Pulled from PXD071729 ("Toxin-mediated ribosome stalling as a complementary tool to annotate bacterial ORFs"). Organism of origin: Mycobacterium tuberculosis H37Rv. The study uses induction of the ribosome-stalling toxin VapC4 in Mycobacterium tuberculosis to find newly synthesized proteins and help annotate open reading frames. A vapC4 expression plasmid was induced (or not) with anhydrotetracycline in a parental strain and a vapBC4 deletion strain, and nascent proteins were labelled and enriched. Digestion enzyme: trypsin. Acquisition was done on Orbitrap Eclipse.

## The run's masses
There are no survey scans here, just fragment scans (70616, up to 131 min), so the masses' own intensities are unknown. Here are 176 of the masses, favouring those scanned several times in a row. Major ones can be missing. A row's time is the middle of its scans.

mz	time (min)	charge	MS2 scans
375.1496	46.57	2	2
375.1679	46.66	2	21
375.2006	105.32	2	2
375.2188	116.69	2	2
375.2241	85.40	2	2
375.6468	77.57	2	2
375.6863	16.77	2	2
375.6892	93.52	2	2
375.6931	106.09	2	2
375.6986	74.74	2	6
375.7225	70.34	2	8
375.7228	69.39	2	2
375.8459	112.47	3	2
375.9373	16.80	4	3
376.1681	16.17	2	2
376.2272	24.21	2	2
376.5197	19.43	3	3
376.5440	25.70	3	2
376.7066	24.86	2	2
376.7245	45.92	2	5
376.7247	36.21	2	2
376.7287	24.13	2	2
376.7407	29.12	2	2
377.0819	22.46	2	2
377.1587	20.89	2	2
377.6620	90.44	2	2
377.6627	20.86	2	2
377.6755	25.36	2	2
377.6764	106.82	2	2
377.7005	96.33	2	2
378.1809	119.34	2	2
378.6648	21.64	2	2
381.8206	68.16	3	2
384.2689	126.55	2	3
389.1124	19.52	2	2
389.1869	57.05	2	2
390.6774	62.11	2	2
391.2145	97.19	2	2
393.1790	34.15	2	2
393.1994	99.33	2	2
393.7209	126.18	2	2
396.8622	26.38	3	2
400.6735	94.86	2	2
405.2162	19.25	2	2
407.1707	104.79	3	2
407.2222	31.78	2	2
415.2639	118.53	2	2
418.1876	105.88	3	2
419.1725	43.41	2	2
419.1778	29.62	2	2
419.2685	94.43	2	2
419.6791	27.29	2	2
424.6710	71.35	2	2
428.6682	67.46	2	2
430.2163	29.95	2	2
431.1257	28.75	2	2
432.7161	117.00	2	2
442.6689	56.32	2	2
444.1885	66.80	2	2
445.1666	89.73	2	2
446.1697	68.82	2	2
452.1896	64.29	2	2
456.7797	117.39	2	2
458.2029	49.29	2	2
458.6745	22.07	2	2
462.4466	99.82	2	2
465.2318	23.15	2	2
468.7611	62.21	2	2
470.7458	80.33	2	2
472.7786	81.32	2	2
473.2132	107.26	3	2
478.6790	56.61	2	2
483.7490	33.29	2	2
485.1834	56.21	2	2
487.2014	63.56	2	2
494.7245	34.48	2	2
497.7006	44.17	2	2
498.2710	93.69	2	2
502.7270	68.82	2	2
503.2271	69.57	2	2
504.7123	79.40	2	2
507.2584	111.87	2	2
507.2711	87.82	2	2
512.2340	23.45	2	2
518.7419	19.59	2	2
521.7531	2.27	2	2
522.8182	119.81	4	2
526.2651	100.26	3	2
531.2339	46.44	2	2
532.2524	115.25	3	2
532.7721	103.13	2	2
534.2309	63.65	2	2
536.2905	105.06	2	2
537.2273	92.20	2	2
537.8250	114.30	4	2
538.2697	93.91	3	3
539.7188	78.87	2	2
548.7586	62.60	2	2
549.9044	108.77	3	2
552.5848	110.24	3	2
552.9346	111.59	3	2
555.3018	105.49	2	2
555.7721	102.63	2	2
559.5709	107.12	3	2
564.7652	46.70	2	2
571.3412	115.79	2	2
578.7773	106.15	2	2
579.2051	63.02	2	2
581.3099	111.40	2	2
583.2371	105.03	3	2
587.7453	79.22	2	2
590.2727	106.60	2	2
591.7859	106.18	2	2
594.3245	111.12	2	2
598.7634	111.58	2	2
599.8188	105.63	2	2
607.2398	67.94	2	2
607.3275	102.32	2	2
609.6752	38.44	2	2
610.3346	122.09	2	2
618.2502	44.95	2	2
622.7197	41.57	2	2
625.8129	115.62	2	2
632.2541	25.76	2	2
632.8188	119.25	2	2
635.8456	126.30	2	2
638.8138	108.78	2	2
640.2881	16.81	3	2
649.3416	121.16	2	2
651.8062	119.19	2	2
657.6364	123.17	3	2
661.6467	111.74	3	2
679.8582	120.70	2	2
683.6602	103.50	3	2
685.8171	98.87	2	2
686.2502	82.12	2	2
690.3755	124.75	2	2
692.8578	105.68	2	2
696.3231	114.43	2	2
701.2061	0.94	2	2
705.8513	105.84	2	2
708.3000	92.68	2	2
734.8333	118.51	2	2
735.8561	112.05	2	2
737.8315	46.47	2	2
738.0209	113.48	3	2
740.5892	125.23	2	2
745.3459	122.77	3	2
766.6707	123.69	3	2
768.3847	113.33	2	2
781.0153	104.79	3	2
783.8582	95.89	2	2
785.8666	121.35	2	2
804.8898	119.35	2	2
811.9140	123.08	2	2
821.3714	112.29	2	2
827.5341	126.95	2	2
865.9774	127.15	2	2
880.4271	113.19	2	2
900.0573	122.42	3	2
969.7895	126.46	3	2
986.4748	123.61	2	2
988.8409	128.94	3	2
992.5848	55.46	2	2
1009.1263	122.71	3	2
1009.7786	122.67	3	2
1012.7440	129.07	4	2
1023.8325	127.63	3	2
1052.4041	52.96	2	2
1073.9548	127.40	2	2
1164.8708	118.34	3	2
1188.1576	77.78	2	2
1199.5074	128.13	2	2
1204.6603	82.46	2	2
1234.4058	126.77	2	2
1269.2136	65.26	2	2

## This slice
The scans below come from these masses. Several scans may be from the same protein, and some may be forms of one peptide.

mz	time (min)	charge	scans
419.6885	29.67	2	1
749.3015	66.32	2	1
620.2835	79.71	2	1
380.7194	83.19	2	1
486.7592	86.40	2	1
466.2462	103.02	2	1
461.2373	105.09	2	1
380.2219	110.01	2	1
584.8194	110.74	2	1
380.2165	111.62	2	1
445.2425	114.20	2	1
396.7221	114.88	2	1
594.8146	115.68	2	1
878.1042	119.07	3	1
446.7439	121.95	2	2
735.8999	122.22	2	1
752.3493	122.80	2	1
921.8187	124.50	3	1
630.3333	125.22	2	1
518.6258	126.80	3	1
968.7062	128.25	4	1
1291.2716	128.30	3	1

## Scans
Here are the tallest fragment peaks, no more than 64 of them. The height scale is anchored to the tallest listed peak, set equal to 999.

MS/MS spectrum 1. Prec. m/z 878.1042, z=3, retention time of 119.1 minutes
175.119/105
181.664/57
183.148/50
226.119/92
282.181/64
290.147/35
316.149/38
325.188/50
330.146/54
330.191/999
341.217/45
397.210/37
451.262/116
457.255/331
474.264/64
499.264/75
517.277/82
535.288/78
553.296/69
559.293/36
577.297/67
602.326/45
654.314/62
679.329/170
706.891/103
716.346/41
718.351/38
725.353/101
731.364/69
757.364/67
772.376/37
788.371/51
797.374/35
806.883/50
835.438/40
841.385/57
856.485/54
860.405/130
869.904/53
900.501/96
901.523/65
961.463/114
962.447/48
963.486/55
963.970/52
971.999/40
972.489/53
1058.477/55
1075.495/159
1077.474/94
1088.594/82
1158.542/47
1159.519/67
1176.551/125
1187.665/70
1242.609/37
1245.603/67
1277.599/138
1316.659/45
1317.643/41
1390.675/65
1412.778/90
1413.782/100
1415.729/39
Proposed peptides:
1. VSLDSSTPIAN[Deamidated]GVLTTNTEEQALDR (confidence 40%)
Protein: 6,7-dimethyl-8-ribityllumazine synthase (ribH, P9WHE9), if the peptide is right
Peak assignments: 175.119: y1 | 290.147: y2 | 474.264: y4 | 602.326: y5 | 731.364: y6 | 860.405: y7 | 961.463: y8 | 1075.495: y9 | 1176.551: y10 | 1277.599: y11 | 1390.675: y12 | 971.999: y18 2+ | 1242.609: b13 | 1058.477: y9-NH3 | 1158.542: y10-H2O | 1159.519: y10-NH3 | 963.486: y18-NH3 2+ | 282.181: b3-H2O | 397.210: b4-H2O | 1316.659: precursor 2+ | 316.149: int(SLD) | 553.296: int(PIAN[Deamidated]GV)

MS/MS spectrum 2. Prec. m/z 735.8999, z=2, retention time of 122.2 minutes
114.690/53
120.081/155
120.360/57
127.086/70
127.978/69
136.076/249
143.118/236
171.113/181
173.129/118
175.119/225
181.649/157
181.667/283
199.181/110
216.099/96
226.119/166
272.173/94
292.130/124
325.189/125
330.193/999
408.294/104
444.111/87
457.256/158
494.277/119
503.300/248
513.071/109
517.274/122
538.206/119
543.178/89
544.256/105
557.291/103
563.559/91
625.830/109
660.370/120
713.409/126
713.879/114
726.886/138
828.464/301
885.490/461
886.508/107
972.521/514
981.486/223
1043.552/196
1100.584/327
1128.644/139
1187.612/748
Proposed peptides:
1. AVISGASGPLDVATGR (confidence 99%)
Protein: RecBCD enzyme subunit RecD (recD, P9WHJ1)
Peak assignments: 175.119: y1 | 503.300: y5 | 828.464: y8 | 885.490: y9 | 972.521: y10 | 1043.552: y11 | 1100.584: y12 | 1187.612: y13 | 171.113: b2 | 713.409: y7-H2O | 143.118: a2 | 726.886: precursor-H2O 2+ | 216.099: int(SGA)

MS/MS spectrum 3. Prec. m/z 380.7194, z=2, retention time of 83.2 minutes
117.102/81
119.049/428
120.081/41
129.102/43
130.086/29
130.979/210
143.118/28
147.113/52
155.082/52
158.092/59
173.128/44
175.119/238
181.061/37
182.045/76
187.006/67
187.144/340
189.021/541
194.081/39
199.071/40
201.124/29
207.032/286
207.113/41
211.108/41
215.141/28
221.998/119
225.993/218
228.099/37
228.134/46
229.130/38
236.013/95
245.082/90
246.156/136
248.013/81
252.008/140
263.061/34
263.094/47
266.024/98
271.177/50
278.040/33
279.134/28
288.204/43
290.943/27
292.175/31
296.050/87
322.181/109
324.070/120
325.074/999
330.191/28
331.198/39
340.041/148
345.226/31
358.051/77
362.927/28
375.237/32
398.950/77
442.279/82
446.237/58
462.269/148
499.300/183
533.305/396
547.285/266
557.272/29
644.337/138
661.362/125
Proposed peptides:
1. VQASSLR (confidence 99%)
Protein: ATP synthase subunit b (atpF, P9WPV5)
Peak assignments: 175.119: y1 | 288.204: y2 | 375.237: y3 | 462.269: y4 | 533.305: y5 | 661.362: y6 | 228.134: b2 | 158.092: y1-NH3 | 644.337: y6-NH3 | 322.181: y6-H2O 2+ | 211.108: b2-NH3 | 271.177: a3

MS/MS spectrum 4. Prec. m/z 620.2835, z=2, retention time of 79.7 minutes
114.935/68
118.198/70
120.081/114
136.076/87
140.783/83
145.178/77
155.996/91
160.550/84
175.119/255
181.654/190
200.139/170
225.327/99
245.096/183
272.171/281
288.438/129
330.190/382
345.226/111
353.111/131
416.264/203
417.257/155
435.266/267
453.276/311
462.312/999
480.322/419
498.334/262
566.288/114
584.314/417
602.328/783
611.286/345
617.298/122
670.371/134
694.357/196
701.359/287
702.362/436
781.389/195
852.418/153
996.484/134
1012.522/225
Proposed peptides:
1. QDGSASYDAAVR (confidence 99%)
Protein: Possible acyltransferase (Rv3816c, O07807)
Peak assignments: 175.119: y1 | 345.226: y3 | 416.264: y4 | 694.357: y6 | 781.389: y7 | 852.418: y8 | 996.484: y10 | 611.286: precursor-H2O 2+ | 136.076: immonium Y

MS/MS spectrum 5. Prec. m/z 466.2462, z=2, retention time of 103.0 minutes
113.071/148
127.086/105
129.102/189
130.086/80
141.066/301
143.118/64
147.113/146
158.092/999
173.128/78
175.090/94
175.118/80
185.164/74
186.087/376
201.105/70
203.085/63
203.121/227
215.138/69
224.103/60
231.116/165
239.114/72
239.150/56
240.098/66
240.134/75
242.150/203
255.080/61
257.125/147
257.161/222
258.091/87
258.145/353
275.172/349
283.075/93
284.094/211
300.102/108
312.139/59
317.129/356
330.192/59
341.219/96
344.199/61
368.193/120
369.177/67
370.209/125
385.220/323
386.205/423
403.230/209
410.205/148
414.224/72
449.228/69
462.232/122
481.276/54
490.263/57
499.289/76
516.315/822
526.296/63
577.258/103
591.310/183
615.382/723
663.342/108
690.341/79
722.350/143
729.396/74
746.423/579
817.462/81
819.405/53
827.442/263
Proposed peptides:
1. [Acetyl]-AKLDATDR (confidence 55%)
Protein: RecBCD enzyme subunit RecD (recD, P9WHJ1), if the peptide is right
Peak assignments: 175.118: y1 | 462.232: y4 | 577.258: y5 | 690.341: y6 | 242.150: b2 | 158.092: y1-NH3
Another precursor seems to contribute: NAMVLQQK (2+, m/z 466.26): 147.113: y1 | 186.087: b2 | 275.172: y2 | 317.129: b3 | 403.230: y3 | 516.315: y4 | 615.382: y5 | 746.423: y6 | 817.462: y7

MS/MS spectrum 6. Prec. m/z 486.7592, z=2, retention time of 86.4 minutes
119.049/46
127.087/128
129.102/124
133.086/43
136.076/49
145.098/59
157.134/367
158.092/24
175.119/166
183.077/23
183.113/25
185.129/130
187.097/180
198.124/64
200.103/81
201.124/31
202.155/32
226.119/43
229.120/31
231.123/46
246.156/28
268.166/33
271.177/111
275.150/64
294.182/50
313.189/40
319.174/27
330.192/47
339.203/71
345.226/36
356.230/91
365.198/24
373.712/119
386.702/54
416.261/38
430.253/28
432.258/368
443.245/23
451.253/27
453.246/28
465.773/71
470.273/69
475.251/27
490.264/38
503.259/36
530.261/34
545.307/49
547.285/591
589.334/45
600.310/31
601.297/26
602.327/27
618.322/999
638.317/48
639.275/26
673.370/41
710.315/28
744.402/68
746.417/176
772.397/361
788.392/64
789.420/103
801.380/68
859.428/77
Proposed peptides:
1. LDAQEAAVR (confidence 90%)
Protein: Possible acyltransferase (Rv3816c, O07807)
Peak assignments: 175.119: y1 | 345.226: y3 | 416.261: y4 | 545.307: y5 | 673.370: y6 | 744.402: y7 | 859.428: y8 | 229.120: b2 | 158.092: y1-NH3 | 201.124: a2

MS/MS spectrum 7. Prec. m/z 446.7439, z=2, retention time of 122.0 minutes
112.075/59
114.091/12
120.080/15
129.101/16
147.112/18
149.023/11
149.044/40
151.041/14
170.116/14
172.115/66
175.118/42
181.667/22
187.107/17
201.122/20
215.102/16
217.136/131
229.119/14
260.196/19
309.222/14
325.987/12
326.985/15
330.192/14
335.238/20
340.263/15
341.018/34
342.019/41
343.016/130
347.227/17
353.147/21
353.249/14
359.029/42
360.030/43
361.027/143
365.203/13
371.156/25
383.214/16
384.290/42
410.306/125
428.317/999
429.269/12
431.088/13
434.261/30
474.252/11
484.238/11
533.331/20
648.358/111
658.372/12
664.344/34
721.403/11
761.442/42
Proposed peptides:
1. MIDVSSIK (confidence 90%)
Protein: Oligoribonuclease (orn, P9WIU1)
Peak assignments: 147.112: y1 | 260.196: y2 | 347.227: y3 | 434.261: y4 | 533.331: y5 | 648.358: y6 | 761.442: y7 | 129.101: y1-H2O | 217.136: a2

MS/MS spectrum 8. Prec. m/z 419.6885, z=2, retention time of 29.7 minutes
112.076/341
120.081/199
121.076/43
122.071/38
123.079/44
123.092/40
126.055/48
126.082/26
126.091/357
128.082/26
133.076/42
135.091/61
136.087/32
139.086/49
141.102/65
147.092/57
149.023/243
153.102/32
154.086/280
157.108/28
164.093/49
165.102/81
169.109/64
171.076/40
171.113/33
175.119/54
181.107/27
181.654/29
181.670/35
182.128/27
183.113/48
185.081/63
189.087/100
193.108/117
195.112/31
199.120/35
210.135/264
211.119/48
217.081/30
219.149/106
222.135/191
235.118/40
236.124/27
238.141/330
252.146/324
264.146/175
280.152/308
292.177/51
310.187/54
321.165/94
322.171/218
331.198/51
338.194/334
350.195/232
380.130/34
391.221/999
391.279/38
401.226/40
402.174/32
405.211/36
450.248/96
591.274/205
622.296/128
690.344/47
Proposed peptides:
1. SEGDAFGR (confidence 90%)
Protein: DUF3000 domain-containing protein (DKC2_2820, A0AAQ2U510)
Peak assignments: 175.119: y1 | 450.248: y4 | 622.296: y6 | 217.081: b2 | 157.108: y1-H2O | 189.087: a2 | 120.081: immonium F

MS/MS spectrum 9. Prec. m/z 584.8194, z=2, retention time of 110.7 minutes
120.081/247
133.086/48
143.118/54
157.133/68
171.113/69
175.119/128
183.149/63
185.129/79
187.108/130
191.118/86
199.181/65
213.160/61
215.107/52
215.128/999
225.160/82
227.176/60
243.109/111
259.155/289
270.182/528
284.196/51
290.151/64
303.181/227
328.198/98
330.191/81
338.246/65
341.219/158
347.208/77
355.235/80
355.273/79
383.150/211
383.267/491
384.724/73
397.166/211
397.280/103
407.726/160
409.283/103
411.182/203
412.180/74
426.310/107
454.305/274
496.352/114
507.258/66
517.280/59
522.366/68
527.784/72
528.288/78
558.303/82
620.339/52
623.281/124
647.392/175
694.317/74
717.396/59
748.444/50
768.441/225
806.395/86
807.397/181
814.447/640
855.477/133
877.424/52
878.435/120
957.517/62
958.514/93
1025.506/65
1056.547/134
Proposed peptides:
1. DVVSPLSAPAGR (confidence 90%)
Protein: Lipoprotein (Rv0381c, O53716)
Peak assignments: 175.119: y1 | 303.181: y3 | 558.303: y6 | 768.441: y8 | 384.724: y8 2+ | 855.477: y9 | 215.107: b2 | 187.108: a2

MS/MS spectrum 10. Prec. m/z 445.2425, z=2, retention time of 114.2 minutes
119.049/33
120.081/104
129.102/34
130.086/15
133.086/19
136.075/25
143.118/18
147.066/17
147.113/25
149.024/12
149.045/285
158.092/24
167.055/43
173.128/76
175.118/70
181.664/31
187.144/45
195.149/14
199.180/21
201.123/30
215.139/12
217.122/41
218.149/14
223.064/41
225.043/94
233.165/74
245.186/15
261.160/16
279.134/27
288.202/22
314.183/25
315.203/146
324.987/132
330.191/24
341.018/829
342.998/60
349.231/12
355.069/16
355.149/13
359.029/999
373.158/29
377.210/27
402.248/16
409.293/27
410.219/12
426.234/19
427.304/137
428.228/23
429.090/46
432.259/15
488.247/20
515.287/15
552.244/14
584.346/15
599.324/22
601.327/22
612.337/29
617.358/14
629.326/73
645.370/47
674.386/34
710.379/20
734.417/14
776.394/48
Proposed peptides:
1. LFNAEPAK (confidence 90%)
Protein: Cadmium-induced protein CadI (cadI, P9WIR5)
Peak assignments: 147.113: y1 | 218.149: y2 | 315.203: y3 | 515.287: y5 | 629.326: y6 | 776.394: y7 | 261.160: b2 | 129.102: y1-H2O | 130.086: y1-NH3 | 201.123: y2-NH3 | 426.234: y4-H2O | 428.228: b4-H2O | 233.165: a2 | 120.081: immonium F

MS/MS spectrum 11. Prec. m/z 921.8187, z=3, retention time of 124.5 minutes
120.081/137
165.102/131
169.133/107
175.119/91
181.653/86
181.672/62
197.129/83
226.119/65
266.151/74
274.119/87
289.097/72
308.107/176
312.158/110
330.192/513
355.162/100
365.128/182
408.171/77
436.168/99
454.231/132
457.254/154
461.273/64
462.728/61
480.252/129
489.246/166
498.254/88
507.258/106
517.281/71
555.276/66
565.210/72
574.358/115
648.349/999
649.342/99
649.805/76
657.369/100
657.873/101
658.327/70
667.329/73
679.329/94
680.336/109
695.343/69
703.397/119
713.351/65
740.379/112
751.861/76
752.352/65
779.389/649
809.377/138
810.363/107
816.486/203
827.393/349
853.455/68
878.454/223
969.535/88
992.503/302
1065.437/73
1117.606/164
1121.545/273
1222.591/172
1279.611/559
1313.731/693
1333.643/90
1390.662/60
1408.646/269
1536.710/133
Proposed peptides:
1. PAGEVTGTNPPAGTTVPVDSVIELQVSK (confidence 90%)
Protein: Serine/threonine-protein kinase PknB (pknB, P9WI81)
Peak assignments: 461.273: y4 | 574.358: y5 | 703.397: y6 | 816.486: y7 | 1117.606: y10 | 1313.731: y12 | 657.369: y12 2+ | 226.119: b3 | 355.162: b4 | 454.231: b5 | 555.276: b6 | 713.351: b8 | 827.393: b9 | 695.343: b8-H2O | 809.377: b9-H2O | 810.363: b9-NH3 | 1333.643: b15-H2O | 266.151: int(PPA) | 312.158: int(PVD) | 498.254: int(PVDSV) | 657.873: y12 2+ isotope

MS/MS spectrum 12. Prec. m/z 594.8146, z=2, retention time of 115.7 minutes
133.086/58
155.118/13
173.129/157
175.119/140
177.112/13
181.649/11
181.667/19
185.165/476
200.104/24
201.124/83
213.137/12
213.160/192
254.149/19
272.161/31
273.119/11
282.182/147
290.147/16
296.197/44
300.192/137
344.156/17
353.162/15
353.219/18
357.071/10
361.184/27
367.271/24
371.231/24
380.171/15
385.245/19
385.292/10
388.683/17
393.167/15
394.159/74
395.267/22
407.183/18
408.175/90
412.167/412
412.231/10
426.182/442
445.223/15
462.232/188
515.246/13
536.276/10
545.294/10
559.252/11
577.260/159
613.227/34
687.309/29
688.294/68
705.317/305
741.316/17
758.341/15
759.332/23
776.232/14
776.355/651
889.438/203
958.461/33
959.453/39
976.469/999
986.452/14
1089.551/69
Proposed peptides:
1. VLSLAQDTADR (confidence 99%)
Protein: Cell wall synthesis protein Wag31 (wag31, P9WMU1)
Peak assignments: 175.119: y1 | 290.147: y2 | 361.184: y3 | 462.232: y4 | 577.260: y5 | 705.317: y6 | 353.162: y6 2+ | 776.355: y7 | 388.683: y7 2+ | 889.438: y8 | 445.223: y8 2+ | 976.469: y9 | 1089.551: y10 | 213.160: b2 | 300.192: b3 | 273.119: y2-NH3 | 344.156: y3-NH3 | 559.252: y5-H2O | 687.309: y6-H2O | 688.294: y6-NH3 | 758.341: y7-H2O | 759.332: y7-NH3 | 380.171: y7-NH3 2+ | 958.461: y9-H2O | 959.453: y9-NH3 | 536.276: y10-H2O 2+ | 282.182: b3-H2O | 395.267: b4-H2O | 185.165: a2 | 173.129: int(LS-CO) | 200.104: int(AQ) | 201.124: int(LS) | 254.149: int(SLA-H2O) | 272.161: int(SLA) | 385.245: int(LSLA)

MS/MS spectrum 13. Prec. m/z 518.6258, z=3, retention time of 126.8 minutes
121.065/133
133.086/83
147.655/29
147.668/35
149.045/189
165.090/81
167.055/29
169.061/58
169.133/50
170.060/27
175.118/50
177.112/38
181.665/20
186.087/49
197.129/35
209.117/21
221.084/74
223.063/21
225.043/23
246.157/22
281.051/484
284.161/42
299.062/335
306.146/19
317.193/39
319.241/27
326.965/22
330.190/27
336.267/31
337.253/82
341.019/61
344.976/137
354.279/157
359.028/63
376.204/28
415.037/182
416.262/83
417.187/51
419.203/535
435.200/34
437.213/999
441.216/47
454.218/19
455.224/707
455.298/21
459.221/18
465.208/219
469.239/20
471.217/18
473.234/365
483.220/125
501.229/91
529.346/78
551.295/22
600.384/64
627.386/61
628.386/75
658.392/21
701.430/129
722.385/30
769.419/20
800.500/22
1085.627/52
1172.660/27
Proposed peptides:
1. GQPVSPSTVTALVAAR (confidence 90%)
Protein: Probable phosphomannomutase PmmA (PMM) (Phosphomannose mutase) (pmmA, O86374)
Peak assignments: 175.118: y1 | 246.157: y2 | 317.193: y3 | 416.262: y4 | 529.346: y5 | 600.384: y6 | 701.430: y7 | 800.500: y8 | 1085.627: y11 | 1172.660: y12 | 186.087: b2 | 469.239: b5 | 169.061: b2-NH3

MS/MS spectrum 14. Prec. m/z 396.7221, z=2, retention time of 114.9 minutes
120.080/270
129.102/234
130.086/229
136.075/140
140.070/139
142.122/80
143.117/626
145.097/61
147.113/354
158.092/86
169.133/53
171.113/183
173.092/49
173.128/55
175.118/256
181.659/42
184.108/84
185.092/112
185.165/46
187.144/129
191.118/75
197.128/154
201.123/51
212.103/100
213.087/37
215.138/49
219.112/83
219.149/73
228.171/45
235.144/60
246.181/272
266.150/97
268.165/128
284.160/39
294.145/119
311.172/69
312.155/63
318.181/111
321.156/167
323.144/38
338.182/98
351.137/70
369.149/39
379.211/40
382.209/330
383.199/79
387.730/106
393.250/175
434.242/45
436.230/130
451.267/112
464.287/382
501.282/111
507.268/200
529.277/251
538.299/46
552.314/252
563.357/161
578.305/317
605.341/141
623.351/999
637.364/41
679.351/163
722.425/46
Proposed peptides:
1. LTAAGFGR (confidence 99%)
Protein: Serine/threonine-protein kinase PknB (pknB, P9WI81)
Peak assignments: 175.118: y1 | 379.211: y3 | 436.230: y4 | 507.268: y5 | 578.305: y6 | 679.351: y7 | 215.138: b2 | 158.092: y1-NH3 | 197.128: b2-H2O | 268.165: b3-H2O | 187.144: a2 | 120.080: immonium F

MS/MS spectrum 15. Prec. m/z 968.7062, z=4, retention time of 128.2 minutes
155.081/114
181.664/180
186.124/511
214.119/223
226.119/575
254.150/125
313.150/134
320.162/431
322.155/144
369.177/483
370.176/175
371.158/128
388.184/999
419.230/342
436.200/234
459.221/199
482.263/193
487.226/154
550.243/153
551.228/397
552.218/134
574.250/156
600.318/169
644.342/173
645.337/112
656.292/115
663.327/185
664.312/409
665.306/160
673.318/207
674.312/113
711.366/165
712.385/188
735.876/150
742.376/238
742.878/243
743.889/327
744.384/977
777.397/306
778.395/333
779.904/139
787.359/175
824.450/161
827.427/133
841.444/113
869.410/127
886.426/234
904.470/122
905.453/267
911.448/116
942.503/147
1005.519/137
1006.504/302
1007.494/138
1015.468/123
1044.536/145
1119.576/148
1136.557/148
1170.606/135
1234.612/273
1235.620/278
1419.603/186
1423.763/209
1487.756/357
Proposed peptides:
1. TAFVPQPGPSTSEIAAVVAELSDGAGAQEETDSAEAPQSG (confidence 60%)
Protein: Oligoribonuclease (orn, P9WIU1), if the peptide is right
Peak assignments: 388.184: y4 | 459.221: y5 | 1419.603: y14 | 320.162: b3 | 419.230: b4 | 644.342: b6 | 370.176: y4-H2O | 371.158: y4-NH3 | 155.081: b2-H2O

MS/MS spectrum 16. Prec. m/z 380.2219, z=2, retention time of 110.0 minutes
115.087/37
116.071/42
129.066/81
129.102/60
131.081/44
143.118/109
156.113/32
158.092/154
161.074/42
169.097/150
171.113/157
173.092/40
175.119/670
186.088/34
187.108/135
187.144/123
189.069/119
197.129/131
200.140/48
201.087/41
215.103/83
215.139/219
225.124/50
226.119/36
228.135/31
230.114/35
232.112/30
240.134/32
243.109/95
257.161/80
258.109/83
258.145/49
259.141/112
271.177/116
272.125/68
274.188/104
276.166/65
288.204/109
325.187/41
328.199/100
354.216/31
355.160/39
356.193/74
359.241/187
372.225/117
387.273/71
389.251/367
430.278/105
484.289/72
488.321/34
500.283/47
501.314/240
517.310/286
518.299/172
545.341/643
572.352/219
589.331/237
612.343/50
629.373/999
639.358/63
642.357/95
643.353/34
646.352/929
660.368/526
Proposed peptides:
1. VDGVTLR (confidence 99%)
Protein: Serine/threonine-protein kinase PknB (pknB, P9WI81) (or a close relative)
Peak assignments: 175.119: y1 | 288.204: y2 | 389.251: y3 | 488.321: y4 | 545.341: y5 | 660.368: y6 | 215.103: b2 | 272.125: b3 | 158.092: y1-NH3 | 271.177: y2-NH3 | 372.225: y3-NH3 | 642.357: y6-H2O | 187.108: a2 | 240.134: int(GVT-H2O) | 258.145: int(GVT)
Another precursor seems to contribute: MGANIVR (2+, m/z 380.71): 189.069: b2 | 274.188: y2 | 387.273: y3 | 501.314: y4 | 572.352: y5 | 629.373: y6

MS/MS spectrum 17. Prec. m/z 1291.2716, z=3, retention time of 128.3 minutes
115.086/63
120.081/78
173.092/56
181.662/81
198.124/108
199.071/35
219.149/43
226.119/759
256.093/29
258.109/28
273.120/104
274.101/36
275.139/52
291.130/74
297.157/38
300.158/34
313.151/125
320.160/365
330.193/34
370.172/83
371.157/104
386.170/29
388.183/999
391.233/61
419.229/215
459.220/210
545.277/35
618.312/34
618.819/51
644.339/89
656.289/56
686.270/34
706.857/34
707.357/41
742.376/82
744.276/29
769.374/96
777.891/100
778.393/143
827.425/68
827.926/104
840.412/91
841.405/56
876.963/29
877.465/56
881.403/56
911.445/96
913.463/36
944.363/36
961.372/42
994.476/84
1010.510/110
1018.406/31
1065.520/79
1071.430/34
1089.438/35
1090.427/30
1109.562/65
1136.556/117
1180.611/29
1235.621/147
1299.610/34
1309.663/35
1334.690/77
Proposed peptides:
1. TAFVPQPGPSTSEIAAVVAELSDGAGAQEETDSAEAPQSG (confidence 60%)
Protein: Oligoribonuclease (orn, P9WIU1), if the peptide is right
Peak assignments: 291.130: y3 | 388.183: y4 | 459.220: y5 | 173.092: b2 | 320.160: b3 | 419.229: b4 | 644.339: b6 | 1299.610: b13 | 273.120: y3-H2O | 274.101: y3-NH3 | 370.172: y4-H2O | 371.157: y4-NH3 | 877.465: b9-H2O | 391.233: a4 | 198.124: int(PQ-CO) | 226.119: int(PQ) | 258.109: int(QE) | 297.157: int(APQ) | 300.158: int(VAE) | 313.151: int(PQS) | 386.170: int(GAQE) | 120.081: immonium F

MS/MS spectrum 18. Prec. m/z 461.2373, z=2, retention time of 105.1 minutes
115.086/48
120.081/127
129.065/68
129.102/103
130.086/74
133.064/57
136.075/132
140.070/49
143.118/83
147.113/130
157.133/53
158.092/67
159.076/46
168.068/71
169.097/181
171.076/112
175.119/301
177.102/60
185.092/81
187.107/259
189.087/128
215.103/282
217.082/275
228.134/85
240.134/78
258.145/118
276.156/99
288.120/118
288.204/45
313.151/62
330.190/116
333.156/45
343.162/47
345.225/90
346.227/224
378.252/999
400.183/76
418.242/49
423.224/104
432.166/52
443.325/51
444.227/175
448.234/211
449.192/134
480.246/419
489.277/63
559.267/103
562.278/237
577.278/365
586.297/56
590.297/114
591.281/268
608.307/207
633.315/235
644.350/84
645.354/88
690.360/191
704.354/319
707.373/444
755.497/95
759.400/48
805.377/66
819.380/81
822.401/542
Proposed peptides:
1. VDVQGFEK (confidence 99%)
Protein: Conserved protein (Rv2956, I6Y242)
Peak assignments: 147.113: y1 | 276.156: y2 | 423.224: y3 | 480.246: y4 | 608.307: y5 | 707.373: y6 | 822.401: y7 | 215.103: b2 | 129.102: y1-H2O | 130.086: y1-NH3 | 258.145: y2-H2O | 590.297: y5-H2O | 591.281: y5-NH3 | 805.377: y7-NH3 | 187.107: a2 | 333.156: int(QGF) | 343.162: int(DVQ) | 400.183: int(DVQG) | 120.081: immonium F

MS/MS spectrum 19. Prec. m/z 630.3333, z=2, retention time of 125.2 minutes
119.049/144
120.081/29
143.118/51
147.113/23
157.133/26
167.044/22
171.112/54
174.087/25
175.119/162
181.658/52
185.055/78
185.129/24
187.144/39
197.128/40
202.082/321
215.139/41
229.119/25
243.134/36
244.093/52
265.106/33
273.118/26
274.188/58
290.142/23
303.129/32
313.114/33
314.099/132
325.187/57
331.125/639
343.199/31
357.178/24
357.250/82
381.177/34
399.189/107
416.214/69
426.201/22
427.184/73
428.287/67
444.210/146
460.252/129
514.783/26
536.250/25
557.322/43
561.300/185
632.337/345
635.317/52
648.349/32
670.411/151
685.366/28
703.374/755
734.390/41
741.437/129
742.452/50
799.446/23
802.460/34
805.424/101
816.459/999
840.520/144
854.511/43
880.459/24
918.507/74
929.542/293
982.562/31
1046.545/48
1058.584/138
Proposed peptides:
1. SNEILAATGIDR (confidence 99%)
Protein: Small ribosomal subunit protein uS13 (rpsM, P9WH61)
Peak assignments: 175.119: y1 | 460.252: y4 | 561.300: y5 | 632.337: y6 | 703.374: y7 | 816.459: y8 | 929.542: y9 | 1058.584: y10 | 202.082: b2 | 331.125: b3 | 444.210: b4 | 273.118: y2-NH3 | 685.366: y7-H2O | 185.055: b2-NH3 | 313.114: b3-H2O | 314.099: b3-NH3 | 426.201: b4-H2O | 427.184: b4-NH3 | 174.087: a2 | 303.129: a3 | 416.214: a4 | 143.118: int(GI-CO) | 157.133: int(LA-CO) | 171.112: int(GI) | 185.129: int(LA) | 215.139: int(EI-CO) | 229.119: int(ID) | 243.134: int(EI) | 244.093: int(NE) | 343.199: int(ATGI) | 357.178: int(NEI)

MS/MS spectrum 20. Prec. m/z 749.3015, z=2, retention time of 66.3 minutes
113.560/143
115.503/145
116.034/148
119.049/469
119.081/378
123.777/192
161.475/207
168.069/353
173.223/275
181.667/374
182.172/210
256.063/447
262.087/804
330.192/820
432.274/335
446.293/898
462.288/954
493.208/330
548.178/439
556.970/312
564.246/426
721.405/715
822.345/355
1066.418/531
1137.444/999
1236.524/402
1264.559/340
Proposed peptides: unknown

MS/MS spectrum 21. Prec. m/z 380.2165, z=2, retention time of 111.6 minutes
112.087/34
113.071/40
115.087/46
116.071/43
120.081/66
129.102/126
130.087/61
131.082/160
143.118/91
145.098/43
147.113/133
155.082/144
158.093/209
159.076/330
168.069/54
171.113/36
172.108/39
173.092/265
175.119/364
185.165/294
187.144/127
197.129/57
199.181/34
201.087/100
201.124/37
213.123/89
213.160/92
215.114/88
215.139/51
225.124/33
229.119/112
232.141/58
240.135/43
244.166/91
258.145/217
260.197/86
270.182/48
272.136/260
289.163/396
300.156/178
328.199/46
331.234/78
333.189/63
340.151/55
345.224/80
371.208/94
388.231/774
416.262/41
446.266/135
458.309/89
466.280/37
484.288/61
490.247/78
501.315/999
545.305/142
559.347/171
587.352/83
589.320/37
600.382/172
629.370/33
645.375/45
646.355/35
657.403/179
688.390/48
Proposed peptides:
1. AELDALK (confidence 90%)
Protein: Peptide chain release factor 2 (prfB, P9WHG1)
Peak assignments: 147.113: y1 | 260.197: y2 | 331.234: y3 | 446.266: y4 | 559.347: y5 | 688.390: y6 | 201.087: b2 | 129.102: y1-H2O | 130.087: y1-NH3 | 173.092: a2 | 371.208: precursor-H2O 2+
Another precursor seems to contribute: TGVLVGGR (2+, m/z 379.73): 159.076: b2 | 175.119: y1 | 232.141: y2 | 258.145: b3 | 289.163: y3 | 388.231: y4 | 501.315: y5 | 600.382: y6 | 657.403: y7

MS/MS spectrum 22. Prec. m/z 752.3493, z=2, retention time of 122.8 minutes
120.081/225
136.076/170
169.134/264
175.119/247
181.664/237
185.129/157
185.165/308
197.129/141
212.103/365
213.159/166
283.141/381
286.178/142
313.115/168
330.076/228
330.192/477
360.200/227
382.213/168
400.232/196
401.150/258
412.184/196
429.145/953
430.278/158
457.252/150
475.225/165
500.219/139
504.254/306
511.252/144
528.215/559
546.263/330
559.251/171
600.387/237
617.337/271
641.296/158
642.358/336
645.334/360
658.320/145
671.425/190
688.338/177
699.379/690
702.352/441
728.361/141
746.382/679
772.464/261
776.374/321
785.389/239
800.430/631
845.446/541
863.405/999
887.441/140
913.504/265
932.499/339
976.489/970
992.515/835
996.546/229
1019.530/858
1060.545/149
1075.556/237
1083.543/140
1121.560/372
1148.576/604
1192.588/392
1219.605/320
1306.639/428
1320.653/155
Proposed peptides:
1. C[Pyro-carbamidomethyl]GEVVLSMVADNAR (confidence 70%)
Protein: Conserved protein (Rv3205c, O05861), if the peptide is right
Peak assignments: 175.119: y1 | 360.200: y3 | 475.225: y4 | 546.263: y5 | 645.334: y6 | 776.374: y7 | 863.405: y8 | 976.489: y9 | 1075.556: y10 | 330.076: b3 | 429.145: b4 | 528.215: b5 | 641.296: b6 | 401.150: a4 | 500.219: a5

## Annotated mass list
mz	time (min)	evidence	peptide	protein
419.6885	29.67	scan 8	SEGDAFGR	DUF3000 domain-containing protein (A0AAQ2U510)
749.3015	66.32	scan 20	unknown	-
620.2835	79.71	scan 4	QDGSASYDAAVR	Possible acyltransferase (O07807)
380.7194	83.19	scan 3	VQASSLR	atpF
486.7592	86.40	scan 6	LDAQEAAVR	Possible acyltransferase (O07807)
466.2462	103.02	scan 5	[Acetyl]-AKLDATDR (uncertain)	recD, if the peptide is right
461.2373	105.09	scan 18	VDVQGFEK	Conserved protein (I6Y242)
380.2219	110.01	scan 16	VDGVTLR	pknB (or a close relative)
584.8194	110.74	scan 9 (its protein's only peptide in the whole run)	DVVSPLSAPAGR	Lipoprotein (O53716) (rests on one peptide)
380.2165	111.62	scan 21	AELDALK	prfB
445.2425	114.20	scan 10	LFNAEPAK	cadI
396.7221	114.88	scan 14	LTAAGFGR	pknB
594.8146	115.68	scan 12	VLSLAQDTADR	wag31
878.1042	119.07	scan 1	VSLDSSTPIAN[Deamidated]GVLTTNTEEQALDR (only a guess)	ribH, if the peptide is right
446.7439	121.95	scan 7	MIDVSSIK	orn
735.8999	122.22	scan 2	AVISGASGPLDVATGR	recD
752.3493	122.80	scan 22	C[Pyro-carbamidomethyl]GEVVLSMVADNAR (uncertain)	Conserved protein (O05861), if the peptide is right
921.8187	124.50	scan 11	PAGEVTGTNPPAGTTVPVDSVIELQVSK	pknB
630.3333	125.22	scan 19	SNEILAATGIDR	rpsM
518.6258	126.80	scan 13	GQPVSPSTVTALVAAR	pmmA
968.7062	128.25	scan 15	TAFVPQPGPSTSEIAAVVAELSDGAGAQEETDSAEAPQSG (uncertain)	orn, if the peptide is right
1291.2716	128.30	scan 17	TAFVPQPGPSTSEIAAVVAELSDGAGAQEETDSAEAPQSG (uncertain)	orn, if the peptide is right

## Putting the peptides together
- Scans 4 and 6: 2 peptides of Possible acyltransferase (Rv3816c, O07807). These scans cover residues 94-105 and 235-243 of its 259 residues.
- Scans 11, 14 and 16: 3 peptides of Serine/threonine-protein kinase PknB (pknB, P9WI81). These scans cover residues 95-101, 444-451 and 530-557 of its 626 residues. 1 of the peptides could also come from a close relative.